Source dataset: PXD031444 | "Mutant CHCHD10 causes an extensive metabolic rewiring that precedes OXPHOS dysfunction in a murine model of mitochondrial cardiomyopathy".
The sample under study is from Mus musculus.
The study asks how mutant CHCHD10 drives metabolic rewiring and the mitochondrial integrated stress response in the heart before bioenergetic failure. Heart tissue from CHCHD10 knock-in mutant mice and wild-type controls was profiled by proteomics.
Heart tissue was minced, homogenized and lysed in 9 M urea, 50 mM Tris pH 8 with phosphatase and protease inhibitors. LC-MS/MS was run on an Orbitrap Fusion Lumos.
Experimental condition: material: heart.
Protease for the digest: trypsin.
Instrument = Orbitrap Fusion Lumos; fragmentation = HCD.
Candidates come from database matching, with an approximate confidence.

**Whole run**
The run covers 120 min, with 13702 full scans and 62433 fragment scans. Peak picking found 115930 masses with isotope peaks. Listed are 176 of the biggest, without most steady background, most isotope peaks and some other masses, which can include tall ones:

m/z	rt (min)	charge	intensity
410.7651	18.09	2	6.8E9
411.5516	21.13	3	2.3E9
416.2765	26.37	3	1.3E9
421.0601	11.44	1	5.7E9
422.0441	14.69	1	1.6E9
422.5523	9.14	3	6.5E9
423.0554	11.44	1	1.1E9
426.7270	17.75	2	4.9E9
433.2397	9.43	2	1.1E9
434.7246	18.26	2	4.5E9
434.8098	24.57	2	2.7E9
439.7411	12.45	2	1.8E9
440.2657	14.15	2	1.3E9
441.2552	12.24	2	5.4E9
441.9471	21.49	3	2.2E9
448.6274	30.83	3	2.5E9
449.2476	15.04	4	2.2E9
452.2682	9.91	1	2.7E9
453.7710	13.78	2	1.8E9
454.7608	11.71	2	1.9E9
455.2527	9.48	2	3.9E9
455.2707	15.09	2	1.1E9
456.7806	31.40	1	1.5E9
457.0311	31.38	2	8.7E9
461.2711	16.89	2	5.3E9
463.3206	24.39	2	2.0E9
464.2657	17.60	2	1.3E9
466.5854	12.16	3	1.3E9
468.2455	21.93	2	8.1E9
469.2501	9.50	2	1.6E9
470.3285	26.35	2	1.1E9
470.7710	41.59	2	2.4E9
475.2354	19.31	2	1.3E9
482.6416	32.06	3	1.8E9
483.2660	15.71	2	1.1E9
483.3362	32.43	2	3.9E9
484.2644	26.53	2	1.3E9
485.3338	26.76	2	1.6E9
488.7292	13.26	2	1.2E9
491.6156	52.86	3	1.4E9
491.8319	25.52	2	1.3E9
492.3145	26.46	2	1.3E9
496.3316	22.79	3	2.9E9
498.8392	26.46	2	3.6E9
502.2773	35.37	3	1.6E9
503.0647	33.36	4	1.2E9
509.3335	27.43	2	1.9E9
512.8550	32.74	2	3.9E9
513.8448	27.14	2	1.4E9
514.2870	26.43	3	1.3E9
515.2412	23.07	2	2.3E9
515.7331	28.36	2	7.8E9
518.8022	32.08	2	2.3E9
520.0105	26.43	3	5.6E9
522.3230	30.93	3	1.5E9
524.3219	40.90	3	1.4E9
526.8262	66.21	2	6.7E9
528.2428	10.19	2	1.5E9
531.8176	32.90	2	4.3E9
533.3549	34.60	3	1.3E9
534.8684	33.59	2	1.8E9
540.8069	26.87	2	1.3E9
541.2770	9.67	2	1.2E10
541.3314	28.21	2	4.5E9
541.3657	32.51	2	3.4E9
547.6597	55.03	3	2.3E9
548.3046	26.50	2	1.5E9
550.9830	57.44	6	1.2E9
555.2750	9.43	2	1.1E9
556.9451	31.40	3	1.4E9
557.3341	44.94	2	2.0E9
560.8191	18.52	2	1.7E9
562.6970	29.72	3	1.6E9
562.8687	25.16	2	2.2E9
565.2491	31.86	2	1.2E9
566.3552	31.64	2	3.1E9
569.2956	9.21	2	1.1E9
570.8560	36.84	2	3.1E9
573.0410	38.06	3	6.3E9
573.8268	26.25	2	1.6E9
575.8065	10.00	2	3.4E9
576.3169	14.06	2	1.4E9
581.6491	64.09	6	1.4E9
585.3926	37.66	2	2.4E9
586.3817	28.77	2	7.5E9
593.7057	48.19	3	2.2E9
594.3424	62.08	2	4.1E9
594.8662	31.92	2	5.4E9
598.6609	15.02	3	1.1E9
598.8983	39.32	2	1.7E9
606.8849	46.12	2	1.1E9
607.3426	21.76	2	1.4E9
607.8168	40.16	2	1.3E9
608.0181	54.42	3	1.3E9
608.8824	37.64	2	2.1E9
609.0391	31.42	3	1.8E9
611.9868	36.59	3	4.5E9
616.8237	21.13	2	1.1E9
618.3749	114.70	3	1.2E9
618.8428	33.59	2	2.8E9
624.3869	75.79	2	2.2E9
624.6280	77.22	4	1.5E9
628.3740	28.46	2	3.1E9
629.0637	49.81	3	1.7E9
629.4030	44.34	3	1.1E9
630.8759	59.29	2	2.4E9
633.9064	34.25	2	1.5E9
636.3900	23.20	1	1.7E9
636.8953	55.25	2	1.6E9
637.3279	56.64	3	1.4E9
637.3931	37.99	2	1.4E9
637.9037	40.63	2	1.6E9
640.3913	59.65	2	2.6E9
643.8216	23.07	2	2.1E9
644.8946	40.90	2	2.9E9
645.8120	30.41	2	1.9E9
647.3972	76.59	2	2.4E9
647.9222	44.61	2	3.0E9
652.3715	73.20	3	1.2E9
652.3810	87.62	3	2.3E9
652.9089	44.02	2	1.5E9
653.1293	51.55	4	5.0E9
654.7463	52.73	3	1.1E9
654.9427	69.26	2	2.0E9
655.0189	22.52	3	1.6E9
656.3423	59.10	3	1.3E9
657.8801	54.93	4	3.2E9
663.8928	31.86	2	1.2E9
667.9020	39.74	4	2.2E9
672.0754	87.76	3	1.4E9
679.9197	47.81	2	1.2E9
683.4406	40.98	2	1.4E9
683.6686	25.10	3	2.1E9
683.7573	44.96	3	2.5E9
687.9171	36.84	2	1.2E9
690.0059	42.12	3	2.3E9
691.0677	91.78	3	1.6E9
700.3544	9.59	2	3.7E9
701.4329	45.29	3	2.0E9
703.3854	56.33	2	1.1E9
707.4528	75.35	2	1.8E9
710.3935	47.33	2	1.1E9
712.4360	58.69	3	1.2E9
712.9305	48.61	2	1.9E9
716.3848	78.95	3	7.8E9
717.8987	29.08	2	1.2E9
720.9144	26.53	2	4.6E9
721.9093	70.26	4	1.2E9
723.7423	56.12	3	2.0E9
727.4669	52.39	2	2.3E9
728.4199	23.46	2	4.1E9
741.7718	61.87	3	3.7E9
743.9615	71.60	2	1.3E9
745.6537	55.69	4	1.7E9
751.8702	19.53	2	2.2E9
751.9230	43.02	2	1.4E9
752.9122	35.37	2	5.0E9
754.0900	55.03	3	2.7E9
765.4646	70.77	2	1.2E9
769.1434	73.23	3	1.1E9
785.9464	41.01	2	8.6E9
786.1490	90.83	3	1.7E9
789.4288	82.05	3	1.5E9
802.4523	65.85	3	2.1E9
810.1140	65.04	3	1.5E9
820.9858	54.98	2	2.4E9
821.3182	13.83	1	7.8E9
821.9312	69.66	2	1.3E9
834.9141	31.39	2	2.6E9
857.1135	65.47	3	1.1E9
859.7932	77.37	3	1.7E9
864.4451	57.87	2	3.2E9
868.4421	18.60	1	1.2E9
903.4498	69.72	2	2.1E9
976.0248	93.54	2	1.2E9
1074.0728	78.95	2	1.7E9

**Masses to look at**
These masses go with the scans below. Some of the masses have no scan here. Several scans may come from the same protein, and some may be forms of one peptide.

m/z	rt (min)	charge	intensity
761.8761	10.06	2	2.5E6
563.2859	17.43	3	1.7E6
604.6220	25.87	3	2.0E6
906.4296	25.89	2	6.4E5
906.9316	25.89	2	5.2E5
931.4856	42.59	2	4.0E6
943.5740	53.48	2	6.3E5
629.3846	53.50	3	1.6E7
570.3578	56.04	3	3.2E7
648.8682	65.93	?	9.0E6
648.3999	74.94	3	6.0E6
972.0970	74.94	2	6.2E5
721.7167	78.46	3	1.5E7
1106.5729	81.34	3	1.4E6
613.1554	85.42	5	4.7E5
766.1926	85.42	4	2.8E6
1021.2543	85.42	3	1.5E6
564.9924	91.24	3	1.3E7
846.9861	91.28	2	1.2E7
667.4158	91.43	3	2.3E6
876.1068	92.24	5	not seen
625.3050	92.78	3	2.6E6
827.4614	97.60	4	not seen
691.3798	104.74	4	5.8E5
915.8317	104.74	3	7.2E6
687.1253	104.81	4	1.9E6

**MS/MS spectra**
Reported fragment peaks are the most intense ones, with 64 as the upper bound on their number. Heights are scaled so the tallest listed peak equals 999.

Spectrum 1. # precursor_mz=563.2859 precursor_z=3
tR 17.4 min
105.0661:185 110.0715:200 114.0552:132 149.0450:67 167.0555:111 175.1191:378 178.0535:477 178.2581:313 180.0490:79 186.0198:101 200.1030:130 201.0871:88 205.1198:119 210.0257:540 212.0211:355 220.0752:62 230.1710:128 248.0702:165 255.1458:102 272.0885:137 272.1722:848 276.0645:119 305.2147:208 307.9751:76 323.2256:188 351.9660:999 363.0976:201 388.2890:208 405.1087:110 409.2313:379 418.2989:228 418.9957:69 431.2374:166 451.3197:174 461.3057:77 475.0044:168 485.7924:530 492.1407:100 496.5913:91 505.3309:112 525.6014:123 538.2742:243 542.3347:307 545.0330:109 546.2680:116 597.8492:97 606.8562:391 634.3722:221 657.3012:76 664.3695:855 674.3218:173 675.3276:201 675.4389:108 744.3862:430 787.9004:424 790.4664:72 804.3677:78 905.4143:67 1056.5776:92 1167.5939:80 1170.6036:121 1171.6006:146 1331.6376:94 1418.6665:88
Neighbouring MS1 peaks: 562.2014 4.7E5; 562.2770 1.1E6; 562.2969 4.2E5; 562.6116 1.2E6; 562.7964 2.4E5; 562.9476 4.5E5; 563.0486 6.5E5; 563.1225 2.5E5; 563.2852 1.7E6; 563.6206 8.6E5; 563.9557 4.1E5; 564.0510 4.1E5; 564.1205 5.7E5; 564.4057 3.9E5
Possible identities:
- (+42.01)-ASC(+57.02)DEIK(+304.21)EHPR (99%)
Identified fragments: [(110.0715, "immonium H"), (114.0552, "b1"), (175.1191, "y1"), (201.0871, "b2"), (205.1198, "y3²⁺"), (220.0752, "int. SC(+57.02)-CO"), (248.0702, "int. SC(+57.02)"), (255.1458, "y2-NH3"), (272.1722, "y2"), (276.0645, "int. C(+57.02)D"), (305.2147, "intact tag"), (363.0976, "int. SC(+57.02)D"), (405.1087, "int. C(+57.02)DE"), (409.2313, "y3"), (485.7924, "y5²⁺"), (492.1407, "int. SC(+57.02)DE"), (496.5913, "y9³⁺"), (525.6014, "y10³⁺"), (538.2742, "y4"), (542.3347, "y6²⁺"), (597.8492, "y7-H2O²⁺"), (606.8562, "y7²⁺"), (664.3695, "y8²⁺"), (675.4389, "int. EIK(+304.21)"), (744.3862, "y9²⁺"), (787.9004, "y10²⁺"), (790.4664, "int. DEIK(+304.21)")]
Probable co-eluting peptide: (+304.21)-LSEM(+15.99)TEQDQQR, charge 3, m/z 562.28; its peaks: y3 431.2374, b2 505.3309, y4 546.2680, b3 634.3722, y5 674.3218

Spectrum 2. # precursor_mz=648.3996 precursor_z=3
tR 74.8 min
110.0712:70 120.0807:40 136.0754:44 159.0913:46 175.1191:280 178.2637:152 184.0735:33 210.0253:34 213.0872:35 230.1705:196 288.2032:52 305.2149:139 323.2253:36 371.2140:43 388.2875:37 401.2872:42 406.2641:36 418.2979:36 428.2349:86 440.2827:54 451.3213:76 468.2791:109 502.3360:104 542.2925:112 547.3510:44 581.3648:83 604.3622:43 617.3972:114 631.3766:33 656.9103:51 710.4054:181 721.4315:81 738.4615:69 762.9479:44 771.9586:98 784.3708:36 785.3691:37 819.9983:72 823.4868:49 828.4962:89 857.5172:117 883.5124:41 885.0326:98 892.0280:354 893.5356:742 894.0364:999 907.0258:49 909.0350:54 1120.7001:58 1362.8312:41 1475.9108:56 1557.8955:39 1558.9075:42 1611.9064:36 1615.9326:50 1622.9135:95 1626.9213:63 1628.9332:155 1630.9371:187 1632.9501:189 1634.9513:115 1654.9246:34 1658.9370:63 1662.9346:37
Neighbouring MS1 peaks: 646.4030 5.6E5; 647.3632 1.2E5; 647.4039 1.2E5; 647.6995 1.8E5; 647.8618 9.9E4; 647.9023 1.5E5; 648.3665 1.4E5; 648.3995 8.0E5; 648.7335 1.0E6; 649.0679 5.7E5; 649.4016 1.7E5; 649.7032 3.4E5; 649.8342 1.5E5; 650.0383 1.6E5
Possible identities:
- (+304.21)-YLELGK(+304.21)ETLLR (95%)
Identified fragments: [(136.0754, "immonium Y"), (175.1191, "y1"), (288.2032, "y2"), (305.2149, "intact tag"), (401.2872, "y3"), (440.2827, "a1"), (468.2791, "b1"), (502.3360, "y4"), (581.3648, "b2"), (617.3972, "y8²⁺"), (631.3766, "y5"), (656.9103, "b6²⁺"), (710.4054, "b3"), (721.4315, "b7²⁺"), (738.4615, "y10²⁺"), (762.9479, "b8-H2O²⁺"), (771.9586, "b8²⁺"), (823.4868, "b4"), (828.4962, "b9²⁺"), (885.0326, "b10²⁺"), (1120.7001, "y7"), (1362.8312, "y9"), (1475.9108, "y10")]

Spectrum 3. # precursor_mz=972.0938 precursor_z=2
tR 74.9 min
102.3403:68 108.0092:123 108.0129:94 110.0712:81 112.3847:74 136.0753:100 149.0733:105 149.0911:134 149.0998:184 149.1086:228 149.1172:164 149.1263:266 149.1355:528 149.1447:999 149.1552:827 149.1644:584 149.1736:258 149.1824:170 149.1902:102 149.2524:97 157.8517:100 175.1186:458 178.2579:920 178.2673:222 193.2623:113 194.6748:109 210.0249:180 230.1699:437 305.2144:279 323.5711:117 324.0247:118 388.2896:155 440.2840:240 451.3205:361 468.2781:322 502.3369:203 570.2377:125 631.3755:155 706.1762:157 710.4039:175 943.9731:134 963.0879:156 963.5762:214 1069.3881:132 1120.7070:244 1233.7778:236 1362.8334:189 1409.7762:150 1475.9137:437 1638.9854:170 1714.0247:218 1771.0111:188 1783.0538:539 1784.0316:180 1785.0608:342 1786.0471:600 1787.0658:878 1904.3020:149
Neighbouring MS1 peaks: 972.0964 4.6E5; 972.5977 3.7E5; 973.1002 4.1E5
The same neutral mass as scan 2, in a different charge state and at about the same time. Recurring here: that scan's b1, b3, y1, y4, y5, y7, y9 and y10.
Possible identities:
- (+304.21)-YLELGK(+304.21)ETLLR (95%)
Identified fragments: [(136.0753, "immonium Y"), (175.1186, "y1"), (305.2144, "intact tag"), (440.2840, "a1"), (468.2781, "b1"), (502.3369, "y4"), (631.3755, "y5"), (710.4039, "b3"), (963.0879, "precursor-H2O²⁺"), (963.5762, "precursor-NH3²⁺"), (1120.7070, "y7"), (1233.7778, "y8"), (1362.8334, "y9"), (1475.9137, "y10"), (1638.9854, "b9-NH3")]

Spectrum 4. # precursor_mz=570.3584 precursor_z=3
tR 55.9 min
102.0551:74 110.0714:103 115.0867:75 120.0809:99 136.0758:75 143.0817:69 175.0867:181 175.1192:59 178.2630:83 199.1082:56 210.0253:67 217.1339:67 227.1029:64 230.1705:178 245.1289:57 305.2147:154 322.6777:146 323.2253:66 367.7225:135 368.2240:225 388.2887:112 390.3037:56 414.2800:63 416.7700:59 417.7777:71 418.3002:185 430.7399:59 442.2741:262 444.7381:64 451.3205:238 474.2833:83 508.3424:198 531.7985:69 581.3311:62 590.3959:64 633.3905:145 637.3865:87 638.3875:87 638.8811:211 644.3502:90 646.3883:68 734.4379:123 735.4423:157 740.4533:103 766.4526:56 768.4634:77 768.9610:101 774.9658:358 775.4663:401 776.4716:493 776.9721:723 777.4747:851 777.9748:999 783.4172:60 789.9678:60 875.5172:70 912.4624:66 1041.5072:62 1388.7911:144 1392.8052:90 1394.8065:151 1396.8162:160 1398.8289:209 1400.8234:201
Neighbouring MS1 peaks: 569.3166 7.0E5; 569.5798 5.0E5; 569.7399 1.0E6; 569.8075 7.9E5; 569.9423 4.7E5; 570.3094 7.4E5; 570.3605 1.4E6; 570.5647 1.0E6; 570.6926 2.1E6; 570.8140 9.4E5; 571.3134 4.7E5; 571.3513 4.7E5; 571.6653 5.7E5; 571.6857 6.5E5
Possible identities:
- (+304.21)-LSQLENLRK(+304.21) (90%)
Identified fragments: [(102.0551, "immonium E"), (305.2147, "intact tag"), (390.3037, "a1"), (417.7777, "y4²⁺"), (418.3002, "b1"), (451.3205, "y1"), (590.3959, "y2-NH3"), (633.3905, "b3"), (637.3865, "y8-H2O²⁺"), (646.3883, "y8²⁺"), (875.5172, "b5")]

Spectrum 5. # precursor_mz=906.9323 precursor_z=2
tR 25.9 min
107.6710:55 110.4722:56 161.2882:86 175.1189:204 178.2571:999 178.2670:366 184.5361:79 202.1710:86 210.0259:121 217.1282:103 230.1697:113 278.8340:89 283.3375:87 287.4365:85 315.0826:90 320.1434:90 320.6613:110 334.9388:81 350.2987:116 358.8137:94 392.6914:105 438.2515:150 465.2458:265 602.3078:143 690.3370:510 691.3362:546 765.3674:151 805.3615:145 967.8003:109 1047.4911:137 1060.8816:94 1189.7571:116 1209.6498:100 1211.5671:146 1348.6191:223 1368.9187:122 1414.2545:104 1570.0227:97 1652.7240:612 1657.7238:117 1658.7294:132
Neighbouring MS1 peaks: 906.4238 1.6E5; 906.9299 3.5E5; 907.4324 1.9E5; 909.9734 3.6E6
Possible identities:
- (+304.21)-C(+57.02)HYIEDNC(+57.02)LQR via the M+1 peak (99%)
Identified fragments: [(175.1189, "y1"), (465.2458, "b1"), (602.3078, "b2"), (690.3370, "y5"), (691.3362, "y5+i"), (765.3674, "b3"), (805.3615, "y6"), (1047.4911, "y8")]

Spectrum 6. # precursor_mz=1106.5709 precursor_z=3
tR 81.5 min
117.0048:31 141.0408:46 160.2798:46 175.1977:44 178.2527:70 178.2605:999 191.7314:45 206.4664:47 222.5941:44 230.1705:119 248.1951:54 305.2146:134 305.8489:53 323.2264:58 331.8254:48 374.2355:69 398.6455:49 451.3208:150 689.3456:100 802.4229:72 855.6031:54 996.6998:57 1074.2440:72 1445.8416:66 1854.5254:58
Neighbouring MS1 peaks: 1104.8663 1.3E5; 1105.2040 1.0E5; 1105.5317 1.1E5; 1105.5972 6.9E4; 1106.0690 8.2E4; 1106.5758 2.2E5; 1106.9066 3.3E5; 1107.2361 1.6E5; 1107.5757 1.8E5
Possible identities: not identified

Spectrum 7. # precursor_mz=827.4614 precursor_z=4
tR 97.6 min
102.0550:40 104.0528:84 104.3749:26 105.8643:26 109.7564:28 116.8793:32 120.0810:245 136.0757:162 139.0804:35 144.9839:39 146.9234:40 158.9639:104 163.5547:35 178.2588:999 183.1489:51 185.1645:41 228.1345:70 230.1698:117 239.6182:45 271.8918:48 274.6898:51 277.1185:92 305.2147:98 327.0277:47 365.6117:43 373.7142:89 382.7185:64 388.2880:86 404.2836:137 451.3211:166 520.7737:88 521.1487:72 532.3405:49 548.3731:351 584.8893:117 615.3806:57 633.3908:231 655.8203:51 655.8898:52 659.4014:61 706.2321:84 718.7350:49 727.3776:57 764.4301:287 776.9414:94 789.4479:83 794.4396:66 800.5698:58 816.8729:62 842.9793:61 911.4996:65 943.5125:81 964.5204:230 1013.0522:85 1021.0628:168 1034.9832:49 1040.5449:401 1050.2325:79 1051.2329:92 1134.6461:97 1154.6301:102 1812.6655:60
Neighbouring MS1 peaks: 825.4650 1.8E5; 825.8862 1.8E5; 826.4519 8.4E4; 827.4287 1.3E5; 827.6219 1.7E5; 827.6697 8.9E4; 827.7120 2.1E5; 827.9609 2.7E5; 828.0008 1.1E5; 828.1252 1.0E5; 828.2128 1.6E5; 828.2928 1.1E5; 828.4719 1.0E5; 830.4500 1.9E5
Possible identities:
- (+304.21)-VQTMFEILLNENSEADK(+304.21)REK(+304.21) (99%)
Identified fragments: [(102.0550, "immonium E"), (104.0528, "immonium M"), (120.0810, "immonium F"), (305.2147, "intact tag"), (404.2836, "b1"), (451.3211, "y1"), (532.3405, "b2"), (584.8893, "y4²⁺"), (615.3806, "b3-H2O"), (633.3908, "b3"), (718.7350, "y13³⁺"), (764.4301, "b4"), (842.9793, "y9²⁺"), (911.4996, "b5"), (964.5204, "y11²⁺"), (1021.0628, "y12²⁺"), (1040.5449, "b6")]

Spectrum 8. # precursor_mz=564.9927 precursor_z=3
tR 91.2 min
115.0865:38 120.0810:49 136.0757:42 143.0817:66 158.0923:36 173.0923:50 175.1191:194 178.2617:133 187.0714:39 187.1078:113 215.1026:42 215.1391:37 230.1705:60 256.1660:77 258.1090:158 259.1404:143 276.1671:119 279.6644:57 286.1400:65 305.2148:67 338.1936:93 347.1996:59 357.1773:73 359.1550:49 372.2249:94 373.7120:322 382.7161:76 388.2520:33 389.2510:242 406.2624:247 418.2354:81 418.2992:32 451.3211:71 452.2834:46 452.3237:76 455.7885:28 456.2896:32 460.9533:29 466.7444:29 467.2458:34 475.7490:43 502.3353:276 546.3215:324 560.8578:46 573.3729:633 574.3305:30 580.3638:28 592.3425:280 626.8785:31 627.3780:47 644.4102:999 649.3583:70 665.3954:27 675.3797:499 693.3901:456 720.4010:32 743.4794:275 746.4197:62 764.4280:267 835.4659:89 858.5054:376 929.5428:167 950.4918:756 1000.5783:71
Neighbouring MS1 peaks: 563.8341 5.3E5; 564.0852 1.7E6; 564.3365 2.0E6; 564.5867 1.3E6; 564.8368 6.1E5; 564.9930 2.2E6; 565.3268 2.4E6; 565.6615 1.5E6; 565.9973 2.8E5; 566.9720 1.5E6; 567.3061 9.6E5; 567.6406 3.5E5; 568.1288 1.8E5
Possible identities:
- (+304.21)-TWTAADVAAIITR (99%)
Identified fragments: [(115.0865, "int. AA-CO"), (143.0817, "int. AA"), (158.0923, "y1-NH3"), (173.0923, "int. TA"), (175.1191, "y1"), (187.0714, "int. AD"), (187.1078, "int. DV-CO"), (215.1026, "int. DV"), (215.1391, "int. IT"), (256.1660, "int. AAI"), (258.1090, "int. AAD"), (259.1404, "y2-NH3"), (276.1671, "y2"), (286.1400, "int. ADV"), (305.2148, "intact tag"), (357.1773, "int. AADV"), (359.1550, "int. TAAD"), (372.2249, "y3-NH3"), (389.2510, "y3"), (406.2624, "b1"), (502.3353, "y4"), (573.3729, "y5"), (574.3305, "b2-H2O"), (592.3425, "b2"), (627.3780, "y6-NH3"), (644.4102, "y6"), (665.3954, "a3"), (675.3797, "b3-H2O"), (693.3901, "b3"), (743.4794, "y7"), (746.4197, "b4-H2O"), (764.4280, "b4"), (835.4659, "b5"), (858.5054, "y8"), (929.5428, "y9"), (950.4918, "b6"), (1000.5783, "y10")]

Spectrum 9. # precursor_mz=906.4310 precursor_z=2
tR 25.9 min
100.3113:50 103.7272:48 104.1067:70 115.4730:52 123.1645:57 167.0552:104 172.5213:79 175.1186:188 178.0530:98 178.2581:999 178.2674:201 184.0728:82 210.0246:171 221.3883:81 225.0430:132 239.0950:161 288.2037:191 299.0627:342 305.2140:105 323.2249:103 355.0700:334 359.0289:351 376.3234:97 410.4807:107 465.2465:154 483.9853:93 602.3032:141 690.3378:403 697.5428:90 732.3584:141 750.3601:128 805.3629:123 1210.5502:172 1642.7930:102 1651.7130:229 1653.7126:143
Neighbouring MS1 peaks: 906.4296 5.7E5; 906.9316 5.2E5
Possible identities:
- (+304.21)-C(+57.02)HYIEDNC(+57.02)LQR (99%)
Identified fragments: [(175.1186, "y1"), (305.2140, "intact tag"), (465.2465, "b1"), (602.3032, "b2"), (690.3378, "y5"), (805.3629, "y6"), (1210.5502, "y9")]

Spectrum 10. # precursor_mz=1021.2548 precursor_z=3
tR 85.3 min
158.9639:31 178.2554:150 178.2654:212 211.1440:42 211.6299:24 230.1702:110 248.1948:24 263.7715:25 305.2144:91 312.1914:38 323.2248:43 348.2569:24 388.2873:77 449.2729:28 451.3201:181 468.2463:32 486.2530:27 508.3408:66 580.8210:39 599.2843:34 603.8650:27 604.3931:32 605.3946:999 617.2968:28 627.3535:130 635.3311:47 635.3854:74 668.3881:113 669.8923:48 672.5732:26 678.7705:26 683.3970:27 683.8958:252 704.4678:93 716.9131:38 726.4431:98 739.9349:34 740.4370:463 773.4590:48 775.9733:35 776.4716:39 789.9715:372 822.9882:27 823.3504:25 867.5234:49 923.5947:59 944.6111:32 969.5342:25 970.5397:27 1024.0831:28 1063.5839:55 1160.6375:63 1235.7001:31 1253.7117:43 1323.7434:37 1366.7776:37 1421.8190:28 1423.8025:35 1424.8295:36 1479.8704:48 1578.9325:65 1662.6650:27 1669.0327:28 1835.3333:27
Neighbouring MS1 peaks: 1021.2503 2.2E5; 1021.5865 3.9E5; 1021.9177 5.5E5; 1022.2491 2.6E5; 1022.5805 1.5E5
Possible identities:
- (+304.21)-SNEGK(+304.21)ELLVPLTSSMYVPGK(+304.21) (99%)
Identified fragments: [(211.1440, "int. PL"), (305.2144, "intact tag"), (312.1914, "int. PLT"), (451.3201, "y1"), (486.2530, "int. PLTSS"), (508.3408, "y2"), (605.3946, "y3"), (617.2968, "int. PLTSSM"), (627.3535, "b6²⁺"), (635.3311, "b3"), (683.8958, "b7²⁺"), (704.4678, "y4"), (740.4370, "b8²⁺"), (789.9715, "b9²⁺"), (867.5234, "y5"), (1024.0831, "b14-NH3²⁺"), (1235.7001, "b6-H2O"), (1253.7117, "b6"), (1366.7776, "b7"), (1479.8704, "b8"), (1578.9325, "b9")]

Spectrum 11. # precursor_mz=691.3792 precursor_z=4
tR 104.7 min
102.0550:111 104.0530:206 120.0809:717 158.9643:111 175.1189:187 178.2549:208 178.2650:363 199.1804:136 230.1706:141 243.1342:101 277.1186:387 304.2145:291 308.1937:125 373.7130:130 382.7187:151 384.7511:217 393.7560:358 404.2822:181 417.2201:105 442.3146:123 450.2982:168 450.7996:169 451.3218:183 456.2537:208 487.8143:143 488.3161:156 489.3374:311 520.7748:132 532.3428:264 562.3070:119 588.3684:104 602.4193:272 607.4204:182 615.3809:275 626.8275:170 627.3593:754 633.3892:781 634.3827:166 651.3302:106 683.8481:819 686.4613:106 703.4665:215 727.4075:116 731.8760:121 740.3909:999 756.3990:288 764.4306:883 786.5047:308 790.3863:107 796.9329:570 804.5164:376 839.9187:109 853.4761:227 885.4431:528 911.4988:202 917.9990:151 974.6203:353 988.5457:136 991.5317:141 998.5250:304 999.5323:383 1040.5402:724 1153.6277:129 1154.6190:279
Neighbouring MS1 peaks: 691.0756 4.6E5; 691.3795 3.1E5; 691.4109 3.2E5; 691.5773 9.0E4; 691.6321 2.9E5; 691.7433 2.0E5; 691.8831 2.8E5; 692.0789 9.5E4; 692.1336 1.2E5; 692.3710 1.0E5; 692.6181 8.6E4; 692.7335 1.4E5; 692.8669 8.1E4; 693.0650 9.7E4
Possible identities:
- (+304.21)-VQTM(+15.99)FEILLNENSEADK(+304.21)R via the M+1 peak (90%)
Identified fragments: [(102.0550, "immonium E"), (104.0530, "immonium M"), (120.0809, "immonium F"), (175.1189, "y1"), (304.2145, "y2²⁺"), (404.2822, "b1"), (532.3428, "b2"), (562.3070, "y7²⁺"), (607.4204, "y2"), (615.3809, "b3-H2O"), (626.8275, "y8²⁺"), (633.3892, "b3"), (683.8481, "y9²⁺"), (731.8760, "y10-NH3²⁺"), (740.3909, "y10²⁺"), (796.9329, "y11²⁺"), (853.4761, "y12²⁺"), (917.9990, "y13²⁺"), (991.5317, "y14²⁺")]

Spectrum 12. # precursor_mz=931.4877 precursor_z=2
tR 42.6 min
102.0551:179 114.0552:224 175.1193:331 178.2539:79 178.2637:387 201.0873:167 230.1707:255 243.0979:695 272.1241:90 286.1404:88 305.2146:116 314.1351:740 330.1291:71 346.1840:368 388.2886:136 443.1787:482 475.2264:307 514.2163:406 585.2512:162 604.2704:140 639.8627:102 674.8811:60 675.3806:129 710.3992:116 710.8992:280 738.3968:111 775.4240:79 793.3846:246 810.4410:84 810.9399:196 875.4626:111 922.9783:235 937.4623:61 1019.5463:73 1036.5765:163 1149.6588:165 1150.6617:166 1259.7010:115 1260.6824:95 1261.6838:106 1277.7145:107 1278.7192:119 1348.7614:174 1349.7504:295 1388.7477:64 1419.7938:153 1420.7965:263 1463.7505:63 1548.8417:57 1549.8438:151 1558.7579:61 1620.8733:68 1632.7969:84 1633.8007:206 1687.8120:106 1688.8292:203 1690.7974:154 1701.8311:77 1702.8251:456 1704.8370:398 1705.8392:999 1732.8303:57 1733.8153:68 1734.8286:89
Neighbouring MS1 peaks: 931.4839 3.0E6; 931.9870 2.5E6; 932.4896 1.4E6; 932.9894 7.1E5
Possible identities:
- (+42.01)-AEAEAAQLK(+304.21)EEGNR (99%)
Identified fragments: [(102.0551, "immonium E"), (114.0552, "b1"), (175.1193, "y1"), (201.0873, "int. EA"), (243.0979, "b2"), (272.1241, "int. AEA"), (286.1404, "a3"), (305.2146, "intact tag"), (314.1351, "b3"), (330.1291, "int. EAE"), (346.1840, "y3"), (443.1787, "b4"), (475.2264, "y4"), (514.2163, "b5"), (585.2512, "b6"), (604.2704, "y5"), (674.8811, "y9²⁺"), (710.3992, "y10²⁺"), (810.4410, "y12²⁺"), (922.9783, "precursor-NH3²⁺"), (1019.5463, "y6-NH3"), (1036.5765, "y6"), (1149.6588, "y7"), (1150.6617, "y7+i"), (1259.7010, "y8-H2O"), (1260.6824, "y8-NH3"), (1261.6838, "y8-NH3+i"), (1277.7145, "y8"), (1278.7192, "y8+i"), (1348.7614, "y9"), (1419.7938, "y10"), (1420.7965, "y10+i"), (1548.8417, "y11")]

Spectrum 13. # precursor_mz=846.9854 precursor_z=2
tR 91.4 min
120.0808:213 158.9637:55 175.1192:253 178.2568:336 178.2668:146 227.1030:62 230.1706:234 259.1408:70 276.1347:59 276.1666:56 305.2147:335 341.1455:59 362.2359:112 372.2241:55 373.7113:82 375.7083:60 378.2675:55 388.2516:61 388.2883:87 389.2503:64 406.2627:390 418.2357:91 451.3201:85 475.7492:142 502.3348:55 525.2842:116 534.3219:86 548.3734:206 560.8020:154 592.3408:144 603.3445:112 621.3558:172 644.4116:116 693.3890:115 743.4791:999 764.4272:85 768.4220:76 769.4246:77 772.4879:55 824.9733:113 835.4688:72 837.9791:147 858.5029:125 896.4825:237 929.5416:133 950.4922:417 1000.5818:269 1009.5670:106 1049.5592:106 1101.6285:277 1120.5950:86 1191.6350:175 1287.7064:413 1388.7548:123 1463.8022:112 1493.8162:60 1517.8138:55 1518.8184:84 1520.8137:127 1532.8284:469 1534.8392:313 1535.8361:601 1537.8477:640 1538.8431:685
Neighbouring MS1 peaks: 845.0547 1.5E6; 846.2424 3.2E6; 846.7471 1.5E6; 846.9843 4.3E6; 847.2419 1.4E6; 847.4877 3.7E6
The same neutral mass as scan 8, at another charge and at about the same time. Recurring here: that scan's y2, y3, y4, y6, y7, y8, y9 and y10.
Possible identities:
- (+304.21)-TWTAADVAAIITR (99%)
Identified fragments: [(175.1192, "y1"), (259.1408, "y2-NH3"), (276.1666, "y2"), (305.2147, "intact tag"), (372.2241, "y3-NH3"), (378.2675, "a1"), (389.2503, "y3"), (406.2627, "b1"), (502.3348, "y4"), (592.3408, "b2"), (644.4116, "y6"), (693.3890, "b3"), (743.4791, "y7"), (764.4272, "b4"), (835.4688, "b5"), (837.9791, "precursor-H2O²⁺"), (858.5029, "y8"), (929.5416, "y9"), (950.4922, "b6"), (1000.5818, "y10"), (1049.5592, "b7"), (1101.6285, "y11"), (1120.5950, "b8"), (1191.6350, "b9"), (1287.7064, "y12")]
Probable co-eluting peptide: (+304.21)-TQSFQLIVQGAPELK(+304.21)PNEIMPK(+304.21), charge 4, m/z 845.99; its peaks: y1 451.3201, b2 534.3219, y2 548.3734, b3 621.3558, b4 768.4220, b5 896.4825, b6 1009.5670

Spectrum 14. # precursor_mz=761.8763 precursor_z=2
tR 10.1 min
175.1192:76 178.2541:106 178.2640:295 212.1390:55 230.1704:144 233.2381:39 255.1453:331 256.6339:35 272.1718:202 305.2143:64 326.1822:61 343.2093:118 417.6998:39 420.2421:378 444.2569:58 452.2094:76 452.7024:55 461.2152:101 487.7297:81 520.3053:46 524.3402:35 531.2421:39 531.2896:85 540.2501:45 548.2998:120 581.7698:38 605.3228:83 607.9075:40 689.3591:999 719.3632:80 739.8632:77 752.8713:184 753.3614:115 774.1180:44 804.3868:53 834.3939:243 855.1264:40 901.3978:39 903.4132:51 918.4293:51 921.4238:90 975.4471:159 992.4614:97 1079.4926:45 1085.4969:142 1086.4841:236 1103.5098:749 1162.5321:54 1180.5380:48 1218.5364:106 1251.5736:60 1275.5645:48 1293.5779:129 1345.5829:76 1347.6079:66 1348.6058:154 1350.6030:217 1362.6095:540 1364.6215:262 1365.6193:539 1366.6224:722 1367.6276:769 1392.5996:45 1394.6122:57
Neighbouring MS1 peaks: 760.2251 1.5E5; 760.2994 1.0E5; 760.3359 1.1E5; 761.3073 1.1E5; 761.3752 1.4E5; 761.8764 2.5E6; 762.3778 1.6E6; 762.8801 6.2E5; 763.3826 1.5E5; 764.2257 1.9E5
Possible identities:
- (+304.21)-DQGNDSASTAPR (99%)
Identified fragments: [(175.1192, "y1"), (255.1453, "y2-NH3"), (272.1718, "y2"), (305.2143, "intact tag"), (326.1822, "y3-NH3"), (343.2093, "y3"), (420.2421, "b1"), (444.2569, "y4"), (520.3053, "a2"), (531.2896, "y5"), (548.2998, "b2"), (605.3228, "b3"), (689.3591, "y7"), (719.3632, "b4"), (752.8713, "precursor-H2O²⁺"), (753.3614, "precursor-NH3²⁺"), (804.3868, "y8"), (834.3939, "b5"), (901.3978, "y9-NH3"), (903.4132, "b6-H2O"), (918.4293, "y9"), (921.4238, "b6"), (975.4471, "y10"), (992.4614, "b7"), (1079.4926, "b8"), (1085.4969, "y11-H2O"), (1086.4841, "y11-NH3"), (1103.5098, "y11"), (1162.5321, "b9-H2O"), (1180.5380, "b9"), (1251.5736, "b10")]

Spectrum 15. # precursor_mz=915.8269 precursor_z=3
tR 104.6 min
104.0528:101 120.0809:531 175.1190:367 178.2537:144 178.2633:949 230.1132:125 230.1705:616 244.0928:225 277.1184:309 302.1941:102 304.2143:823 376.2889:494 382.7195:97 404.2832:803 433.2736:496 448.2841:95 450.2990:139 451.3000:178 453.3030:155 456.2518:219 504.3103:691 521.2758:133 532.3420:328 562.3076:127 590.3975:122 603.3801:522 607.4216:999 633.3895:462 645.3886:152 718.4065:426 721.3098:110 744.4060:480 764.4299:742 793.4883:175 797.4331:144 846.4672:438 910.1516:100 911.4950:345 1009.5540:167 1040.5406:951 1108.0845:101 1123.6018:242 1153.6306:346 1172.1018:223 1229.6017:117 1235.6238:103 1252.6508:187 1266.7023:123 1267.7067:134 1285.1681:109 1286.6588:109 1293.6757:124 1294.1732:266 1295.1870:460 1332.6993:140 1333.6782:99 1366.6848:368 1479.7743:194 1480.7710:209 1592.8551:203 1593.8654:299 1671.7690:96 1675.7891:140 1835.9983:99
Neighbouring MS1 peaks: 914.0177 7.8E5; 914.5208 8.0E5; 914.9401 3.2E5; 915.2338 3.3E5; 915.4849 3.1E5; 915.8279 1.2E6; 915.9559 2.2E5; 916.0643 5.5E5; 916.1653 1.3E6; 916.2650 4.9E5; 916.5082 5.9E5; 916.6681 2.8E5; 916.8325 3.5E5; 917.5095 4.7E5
Against scan 7, this peptide measures about 561.36 Da lighter. The peaks in common include that scan's b1, b2, b3, b4, b5 and b6. Shifted by that mass, divided by the ion's charge: scan 7's y4²⁺ to 304.2143 (y2²⁺ here), y9²⁺ to 562.3076 (y7²⁺ here).
Possible identities:
- (+304.21)-VQTMFEILLNENSEADK(+304.21)R (90%)
Identified fragments: [(104.0528, "immonium M"), (120.0809, "immonium F"), (175.1190, "y1"), (230.1132, "int. QT"), (244.0928, "int. NE"), (277.1184, "int. FE"), (304.2143, "y2²⁺"), (376.2889, "a1"), (404.2832, "b1"), (532.3420, "b2"), (562.3076, "y7²⁺"), (590.3975, "y2-NH3"), (607.4216, "y2"), (633.3895, "b3"), (764.4299, "b4"), (793.4883, "y4"), (910.1516, "precursor-NH3³⁺"), (911.4950, "b5"), (1009.5540, "y6"), (1040.5406, "b6"), (1123.6018, "y7"), (1153.6306, "b7"), (1235.6238, "y8-NH3"), (1252.6508, "y8"), (1266.7023, "b8"), (1267.7067, "b8+i"), (1366.6848, "y9"), (1479.7743, "y10"), (1480.7710, "y10+i"), (1592.8551, "y11"), (1593.8654, "y11+i")]

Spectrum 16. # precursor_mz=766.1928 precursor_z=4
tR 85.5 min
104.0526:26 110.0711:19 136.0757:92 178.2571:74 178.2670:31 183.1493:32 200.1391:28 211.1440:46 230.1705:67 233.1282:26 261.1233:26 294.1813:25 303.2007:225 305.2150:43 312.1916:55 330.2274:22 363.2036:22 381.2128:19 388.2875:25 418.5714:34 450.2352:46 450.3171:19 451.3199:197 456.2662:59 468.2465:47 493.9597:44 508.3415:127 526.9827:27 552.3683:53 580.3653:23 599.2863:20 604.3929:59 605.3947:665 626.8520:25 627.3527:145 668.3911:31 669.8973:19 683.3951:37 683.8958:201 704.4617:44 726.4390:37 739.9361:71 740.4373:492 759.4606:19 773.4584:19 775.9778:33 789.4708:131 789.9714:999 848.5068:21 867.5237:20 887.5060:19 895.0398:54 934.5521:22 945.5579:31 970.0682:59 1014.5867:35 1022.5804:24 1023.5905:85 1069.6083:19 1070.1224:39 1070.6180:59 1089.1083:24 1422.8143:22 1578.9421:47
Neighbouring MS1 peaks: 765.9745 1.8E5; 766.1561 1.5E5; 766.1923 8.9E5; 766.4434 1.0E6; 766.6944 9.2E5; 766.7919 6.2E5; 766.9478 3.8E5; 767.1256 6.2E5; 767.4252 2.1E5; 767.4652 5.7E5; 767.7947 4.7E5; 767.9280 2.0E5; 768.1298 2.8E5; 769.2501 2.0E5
The same neutral mass as scan 10, in a different charge state and at about the same time. Recurring here: that scan's b8²⁺, b9, b9²⁺, y1, y2, y3, y4 and y5.
Possible identities:
- (+304.21)-SNEGK(+304.21)ELLVPLTSSMYVPGK(+304.21) (99%)
Identified fragments: [(104.0526, "immonium M"), (136.0757, "immonium Y"), (183.1493, "int. PL-CO"), (211.1440, "int. PL"), (294.1813, "int. PLT-H2O"), (303.2007, "y3²⁺"), (305.2150, "intact tag"), (312.1916, "int. PLT"), (451.3199, "y1"), (508.3415, "y2"), (605.3947, "y3"), (627.3527, "b6²⁺"), (683.8958, "b7²⁺"), (704.4617, "y4"), (740.4373, "b8²⁺"), (789.9714, "b9²⁺"), (867.5237, "y5"), (895.0398, "b11²⁺"), (945.5579, "b12²⁺"), (1023.5905, "b14-H2O²⁺"), (1089.1083, "b15-H2O²⁺"), (1578.9421, "b9")]

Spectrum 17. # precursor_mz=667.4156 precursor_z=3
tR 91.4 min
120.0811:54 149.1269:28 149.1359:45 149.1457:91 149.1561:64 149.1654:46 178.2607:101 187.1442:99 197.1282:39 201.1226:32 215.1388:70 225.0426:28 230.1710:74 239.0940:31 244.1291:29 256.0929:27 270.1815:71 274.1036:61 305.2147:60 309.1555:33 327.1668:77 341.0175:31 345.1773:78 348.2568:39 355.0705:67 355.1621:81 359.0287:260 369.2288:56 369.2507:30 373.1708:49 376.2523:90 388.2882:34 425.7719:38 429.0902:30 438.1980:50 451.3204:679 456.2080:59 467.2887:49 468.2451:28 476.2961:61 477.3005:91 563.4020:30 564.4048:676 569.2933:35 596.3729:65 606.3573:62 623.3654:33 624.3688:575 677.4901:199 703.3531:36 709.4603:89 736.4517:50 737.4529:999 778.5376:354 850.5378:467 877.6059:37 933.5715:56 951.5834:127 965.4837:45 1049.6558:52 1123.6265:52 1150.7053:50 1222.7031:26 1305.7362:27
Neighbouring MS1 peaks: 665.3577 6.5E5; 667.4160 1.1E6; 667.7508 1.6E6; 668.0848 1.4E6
Possible identities:
- (+304.21)-ATFIITN(+0.98)GVTLLK(+304.21) (95%)
Identified fragments: [(120.0811, "immonium F"), (187.1442, "int. IT-CO"), (197.1282, "int. IT-H2O"), (201.1226, "int. VT"), (215.1388, "int. IT"), (256.0929, "int. TN(+0.98)G-H2O"), (274.1036, "int. TN(+0.98)G"), (305.2147, "intact tag"), (348.2568, "a1"), (373.1708, "int. TN(+0.98)GV"), (376.2523, "b1"), (451.3204, "y1"), (477.3005, "b2"), (564.4048, "y2"), (596.3729, "a3"), (606.3573, "b3-H2O"), (624.3688, "b3"), (677.4901, "y3"), (709.4603, "a4"), (737.4529, "b4"), (778.5376, "y4"), (850.5378, "b5"), (877.6059, "y5"), (933.5715, "b6-H2O"), (951.5834, "b6"), (1049.6558, "y7"), (1123.6265, "b8"), (1150.7053, "y8"), (1222.7031, "b9"), (1305.7362, "b10-H2O")]

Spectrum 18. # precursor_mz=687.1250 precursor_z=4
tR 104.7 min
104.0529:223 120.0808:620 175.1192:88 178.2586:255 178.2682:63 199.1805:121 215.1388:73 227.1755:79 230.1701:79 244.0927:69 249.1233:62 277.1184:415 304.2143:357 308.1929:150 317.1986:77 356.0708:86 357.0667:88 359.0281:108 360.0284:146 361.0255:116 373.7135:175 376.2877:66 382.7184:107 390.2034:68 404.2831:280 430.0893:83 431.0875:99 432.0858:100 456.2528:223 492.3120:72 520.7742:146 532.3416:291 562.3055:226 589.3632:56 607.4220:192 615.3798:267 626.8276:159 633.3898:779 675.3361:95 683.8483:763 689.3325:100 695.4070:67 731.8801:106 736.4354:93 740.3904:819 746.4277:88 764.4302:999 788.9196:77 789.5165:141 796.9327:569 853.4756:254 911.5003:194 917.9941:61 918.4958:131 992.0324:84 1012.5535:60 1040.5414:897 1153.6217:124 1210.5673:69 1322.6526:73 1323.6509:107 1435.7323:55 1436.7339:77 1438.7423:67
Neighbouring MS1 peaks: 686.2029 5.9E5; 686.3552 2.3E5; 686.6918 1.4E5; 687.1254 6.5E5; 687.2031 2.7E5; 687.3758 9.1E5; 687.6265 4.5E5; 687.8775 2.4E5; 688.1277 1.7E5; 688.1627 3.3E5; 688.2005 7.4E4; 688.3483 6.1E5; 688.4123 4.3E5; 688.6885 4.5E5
The same neutral mass as scan 15, in a different charge state and at about the same time. Shared peaks include scan 15's b4, b5, b6, b7, y1, y2, y2²⁺ and y7²⁺.
Possible identities:
- (+304.21)-VQTMFEILLNENSEADK(+304.21)R (99%)
Identified fragments: [(104.0529, "immonium M"), (120.0808, "immonium F"), (175.1192, "y1"), (199.1805, "int. IL-CO"), (227.1755, "int. IL"), (244.0927, "int. NE"), (249.1233, "int. FE-CO"), (277.1184, "int. FE"), (304.2143, "y2²⁺"), (376.2877, "a1"), (390.2034, "int. FEI"), (404.2831, "b1"), (532.3416, "b2"), (562.3055, "y7²⁺"), (607.4220, "y2"), (615.3798, "b3-H2O"), (626.8276, "y8²⁺"), (633.3898, "b3"), (675.3361, "y9-NH3²⁺"), (683.8483, "y9²⁺"), (731.8801, "y10-NH3²⁺"), (736.4354, "a4"), (740.3904, "y10²⁺"), (764.4302, "b4"), (796.9327, "y11²⁺"), (853.4756, "y12²⁺"), (911.5003, "b5"), (917.9941, "y13²⁺"), (918.4958, "y13²⁺+i"), (1012.5535, "a6"), (1040.5414, "b6"), (1153.6217, "b7")]

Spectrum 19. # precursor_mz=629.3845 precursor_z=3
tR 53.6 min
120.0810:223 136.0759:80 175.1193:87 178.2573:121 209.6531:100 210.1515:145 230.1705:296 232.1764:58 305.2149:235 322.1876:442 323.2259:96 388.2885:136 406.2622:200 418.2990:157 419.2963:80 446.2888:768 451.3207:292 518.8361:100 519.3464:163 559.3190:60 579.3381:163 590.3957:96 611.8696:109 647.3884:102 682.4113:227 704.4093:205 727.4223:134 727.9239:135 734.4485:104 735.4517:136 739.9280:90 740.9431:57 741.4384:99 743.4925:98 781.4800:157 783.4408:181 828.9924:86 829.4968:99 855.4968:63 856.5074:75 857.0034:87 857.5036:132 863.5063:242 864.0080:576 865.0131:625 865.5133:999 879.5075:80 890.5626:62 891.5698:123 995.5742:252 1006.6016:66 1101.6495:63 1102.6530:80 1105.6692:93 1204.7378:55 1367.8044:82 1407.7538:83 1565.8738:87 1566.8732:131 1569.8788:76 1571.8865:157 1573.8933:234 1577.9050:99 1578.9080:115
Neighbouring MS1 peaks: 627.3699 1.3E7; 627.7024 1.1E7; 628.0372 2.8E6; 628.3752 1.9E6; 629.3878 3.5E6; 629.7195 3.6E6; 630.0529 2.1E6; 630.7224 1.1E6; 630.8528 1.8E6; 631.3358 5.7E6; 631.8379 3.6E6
Possible identities:
- (+304.21)-TIYVVDNGLRK(+304.21) (99%)
Identified fragments: [(136.0759, "immonium Y"), (305.2149, "intact tag"), (406.2622, "b1"), (446.2888, "y5²⁺"), (451.3207, "y1"), (519.3464, "b2"), (590.3957, "y2-NH3"), (682.4113, "b3"), (740.9431, "y10²⁺"), (741.4384, "y10²⁺+i"), (781.4800, "b4"), (891.5698, "y5"), (995.5742, "b6"), (1006.6016, "y6"), (1105.6692, "y7"), (1204.7378, "y8"), (1367.8044, "y9")]

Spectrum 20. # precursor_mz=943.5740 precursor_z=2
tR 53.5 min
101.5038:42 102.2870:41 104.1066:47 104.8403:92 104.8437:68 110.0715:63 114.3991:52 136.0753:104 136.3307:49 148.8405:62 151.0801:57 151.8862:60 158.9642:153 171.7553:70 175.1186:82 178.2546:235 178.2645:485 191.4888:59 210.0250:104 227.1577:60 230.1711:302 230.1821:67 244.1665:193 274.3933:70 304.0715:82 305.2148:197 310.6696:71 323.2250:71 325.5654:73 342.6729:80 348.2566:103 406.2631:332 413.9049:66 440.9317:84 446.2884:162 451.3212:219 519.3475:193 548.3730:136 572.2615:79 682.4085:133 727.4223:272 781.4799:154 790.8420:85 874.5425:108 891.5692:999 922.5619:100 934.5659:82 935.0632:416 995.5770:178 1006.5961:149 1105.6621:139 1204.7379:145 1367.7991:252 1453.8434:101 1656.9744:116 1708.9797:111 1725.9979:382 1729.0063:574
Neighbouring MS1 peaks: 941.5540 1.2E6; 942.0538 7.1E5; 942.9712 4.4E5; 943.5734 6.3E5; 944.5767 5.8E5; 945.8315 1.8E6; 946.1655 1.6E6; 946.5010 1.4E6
Same neutral mass as scan 19, in a different charge state and at about the same time. The peaks in common include scan 19's b6, y1, y5, y5²⁺, y6, y7, y8 and y9.
Possible identities:
- (+304.21)-TIYVVDNGLRK(+304.21) (99%)
Identified fragments: [(136.0753, "immonium Y"), (305.2148, "intact tag"), (406.2631, "b1"), (446.2884, "y5²⁺"), (451.3212, "y1"), (519.3475, "b2"), (682.4085, "b3"), (781.4799, "b4"), (874.5425, "y5-NH3"), (891.5692, "y5"), (934.5659, "precursor-H2O²⁺"), (935.0632, "precursor-NH3²⁺"), (995.5770, "b6"), (1006.5961, "y6"), (1105.6621, "y7"), (1204.7379, "y8"), (1367.7991, "y9")]

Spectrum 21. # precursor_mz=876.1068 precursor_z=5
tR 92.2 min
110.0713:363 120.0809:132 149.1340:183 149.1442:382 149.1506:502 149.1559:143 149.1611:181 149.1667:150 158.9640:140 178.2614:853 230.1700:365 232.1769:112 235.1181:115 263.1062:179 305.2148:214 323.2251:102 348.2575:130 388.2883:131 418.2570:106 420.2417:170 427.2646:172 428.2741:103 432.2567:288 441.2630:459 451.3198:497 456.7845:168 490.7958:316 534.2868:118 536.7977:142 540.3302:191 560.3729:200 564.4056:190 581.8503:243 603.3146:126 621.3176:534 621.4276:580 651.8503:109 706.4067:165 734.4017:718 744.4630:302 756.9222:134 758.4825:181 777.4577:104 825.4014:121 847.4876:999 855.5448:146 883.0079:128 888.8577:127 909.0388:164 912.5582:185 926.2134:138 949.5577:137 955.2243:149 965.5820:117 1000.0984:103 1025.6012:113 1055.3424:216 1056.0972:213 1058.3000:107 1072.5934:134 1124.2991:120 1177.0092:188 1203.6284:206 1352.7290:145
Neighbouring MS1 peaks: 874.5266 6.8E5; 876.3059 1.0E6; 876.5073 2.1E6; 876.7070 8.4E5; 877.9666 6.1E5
Possible identities:
- (+304.21)-DNSILPPLDK(+304.21)EK(+304.21)GETLLSPLVMC(+57.02)GPHGLK(+304.21) via the M+1 peak (99%)
Identified fragments: [(110.0713, "immonium H"), (235.1181, "int. PH"), (305.2148, "intact tag"), (420.2417, "b1"), (428.2741, "y5²⁺"), (451.3198, "y1"), (456.7845, "y6²⁺"), (534.2868, "b2"), (536.7977, "y7²⁺"), (564.4056, "y2"), (603.3146, "b3-H2O"), (621.3176, "b3"), (621.4276, "y3"), (651.8503, "y9²⁺"), (706.4067, "a4"), (734.4017, "b4"), (756.9222, "y11²⁺"), (758.4825, "y4"), (847.4876, "b5"), (855.5448, "y5"), (912.5582, "y6"), (926.2134, "b17³⁺"), (955.2243, "b18³⁺"), (1058.3000, "b21³⁺"), (1072.5934, "y7"), (1177.0092, "y24³⁺"), (1203.6284, "y8")]

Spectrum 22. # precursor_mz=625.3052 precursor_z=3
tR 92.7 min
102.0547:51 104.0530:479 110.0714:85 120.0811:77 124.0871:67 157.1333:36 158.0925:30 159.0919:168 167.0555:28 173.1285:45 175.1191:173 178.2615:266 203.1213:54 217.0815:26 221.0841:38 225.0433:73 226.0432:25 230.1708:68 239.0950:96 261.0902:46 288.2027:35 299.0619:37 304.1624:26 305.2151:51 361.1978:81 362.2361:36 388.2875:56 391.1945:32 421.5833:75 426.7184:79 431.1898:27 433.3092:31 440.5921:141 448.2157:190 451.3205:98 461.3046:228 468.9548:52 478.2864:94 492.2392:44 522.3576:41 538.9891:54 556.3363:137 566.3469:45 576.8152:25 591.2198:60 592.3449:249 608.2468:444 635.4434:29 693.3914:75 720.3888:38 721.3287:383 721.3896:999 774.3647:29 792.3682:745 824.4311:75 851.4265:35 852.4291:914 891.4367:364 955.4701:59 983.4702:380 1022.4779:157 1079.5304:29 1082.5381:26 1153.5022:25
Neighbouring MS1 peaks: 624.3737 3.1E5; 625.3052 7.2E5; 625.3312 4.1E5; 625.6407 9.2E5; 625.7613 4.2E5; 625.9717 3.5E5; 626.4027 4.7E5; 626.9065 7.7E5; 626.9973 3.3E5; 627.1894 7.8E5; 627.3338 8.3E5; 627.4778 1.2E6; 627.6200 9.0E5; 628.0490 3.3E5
Possible identities:
- (+304.21)-GVMEMMVALC(+57.02)GSER (99%)
Identified fragments: [(102.0547, "immonium E"), (104.0530, "immonium M"), (158.0925, "y1-NH3"), (175.1191, "y1"), (217.0815, "int. SE"), (261.0902, "int. ME"), (304.1624, "y2"), (305.2151, "intact tag"), (362.2361, "b1"), (391.1945, "y3"), (431.1898, "y4-NH3"), (433.3092, "a2"), (448.2157, "y4"), (461.3046, "b2"), (591.2198, "y5-NH3"), (592.3449, "b3"), (608.2468, "y5"), (693.3914, "a4"), (721.3287, "y6"), (721.3896, "b4"), (774.3647, "y7-H2O"), (792.3682, "y7"), (824.4311, "a5"), (852.4291, "b5"), (891.4367, "y8"), (955.4701, "a6"), (983.4702, "b6"), (1022.4779, "y9"), (1082.5381, "b7")]

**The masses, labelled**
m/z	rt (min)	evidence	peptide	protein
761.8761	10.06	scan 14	(+304.21)-DQGNDSASTAPR	Oxr1
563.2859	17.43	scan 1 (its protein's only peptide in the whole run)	(+42.01)-ASC(+57.02)DEIK(+304.21)EHPR	Septin10 (rests on one peptide)
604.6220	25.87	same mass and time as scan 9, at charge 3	(+304.21)-C(+57.02)HYIEDNC(+57.02)LQR	Dmac2l
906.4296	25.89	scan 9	(+304.21)-C(+57.02)HYIEDNC(+57.02)LQR	Dmac2l
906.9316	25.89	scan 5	(+304.21)-C(+57.02)HYIEDNC(+57.02)LQR via the M+1 peak	Dmac2l
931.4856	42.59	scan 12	(+42.01)-AEAEAAQLK(+304.21)EEGNR	Unc45b
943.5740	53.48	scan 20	(+304.21)-TIYVVDNGLRK(+304.21)	Unc45b
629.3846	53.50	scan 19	(+304.21)-TIYVVDNGLRK(+304.21)	Unc45b
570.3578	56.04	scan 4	(+304.21)-LSQLENLRK(+304.21)	Dmac2l
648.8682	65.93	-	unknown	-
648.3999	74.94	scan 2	(+304.21)-YLELGK(+304.21)ETLLR	H2-Q10
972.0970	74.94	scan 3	(+304.21)-YLELGK(+304.21)ETLLR	H2-Q10
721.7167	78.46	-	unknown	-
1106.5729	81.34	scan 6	unknown	-
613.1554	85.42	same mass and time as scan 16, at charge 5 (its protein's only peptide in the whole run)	(+304.21)-SNEGK(+304.21)ELLVPLTSSMYVPGK(+304.21)	Pfdn5 (rests on one peptide)
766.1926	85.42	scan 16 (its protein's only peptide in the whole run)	(+304.21)-SNEGK(+304.21)ELLVPLTSSMYVPGK(+304.21)	Pfdn5 (rests on one peptide)
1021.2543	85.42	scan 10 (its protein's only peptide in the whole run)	(+304.21)-SNEGK(+304.21)ELLVPLTSSMYVPGK(+304.21)	Pfdn5 (rests on one peptide)
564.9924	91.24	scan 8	(+304.21)-TWTAADVAAIITR	H2-Q10
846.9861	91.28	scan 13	(+304.21)-TWTAADVAAIITR	H2-Q10
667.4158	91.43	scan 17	(+304.21)-ATFIITN(+0.98)GVTLLK(+304.21)	Unc45b
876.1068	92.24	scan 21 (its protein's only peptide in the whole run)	(+304.21)-DNSILPPLDK(+304.21)EK(+304.21)GETLLSPLVMC(+57.02)GPHGLK(+304.21) via the M+1 peak	Tjp1 (rests on one peptide)
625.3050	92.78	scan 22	(+304.21)-GVMEMMVALC(+57.02)GSER	Unc45b
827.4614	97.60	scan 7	(+304.21)-VQTMFEILLNENSEADK(+304.21)REK(+304.21)	Unc45b
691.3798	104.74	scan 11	(+304.21)-VQTM(+15.99)FEILLNENSEADK(+304.21)R via the M+1 peak	Unc45b
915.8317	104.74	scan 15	(+304.21)-VQTMFEILLNENSEADK(+304.21)R	Unc45b
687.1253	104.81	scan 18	(+304.21)-VQTMFEILLNENSEADK(+304.21)R	Unc45b

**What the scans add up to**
- Scans 2, 3, 8 and 13: 2 peptides of H-2 class I histocompatibility antigen, Q10 alpha chain (H2-Q10, P01898). These scans cover residues 156-168 and 195-205 of its 325 residues.
- Scans 4, 5 and 9: 2 peptides of ATP synthase subunit s, mitochondrial (Dmac2l, Q9CRA7). These scans cover residues 119-138 of its 200 residues.
- Scans 7, 11, 12, 15, 17, 18, 19, 20 and 22: 6 peptides of Protein unc-45 homolog B (Unc45b, Q8CGY6). These scans cover residues 2-15, 138-157, 320-330, 421-434 and 455-467 of its 931 residues.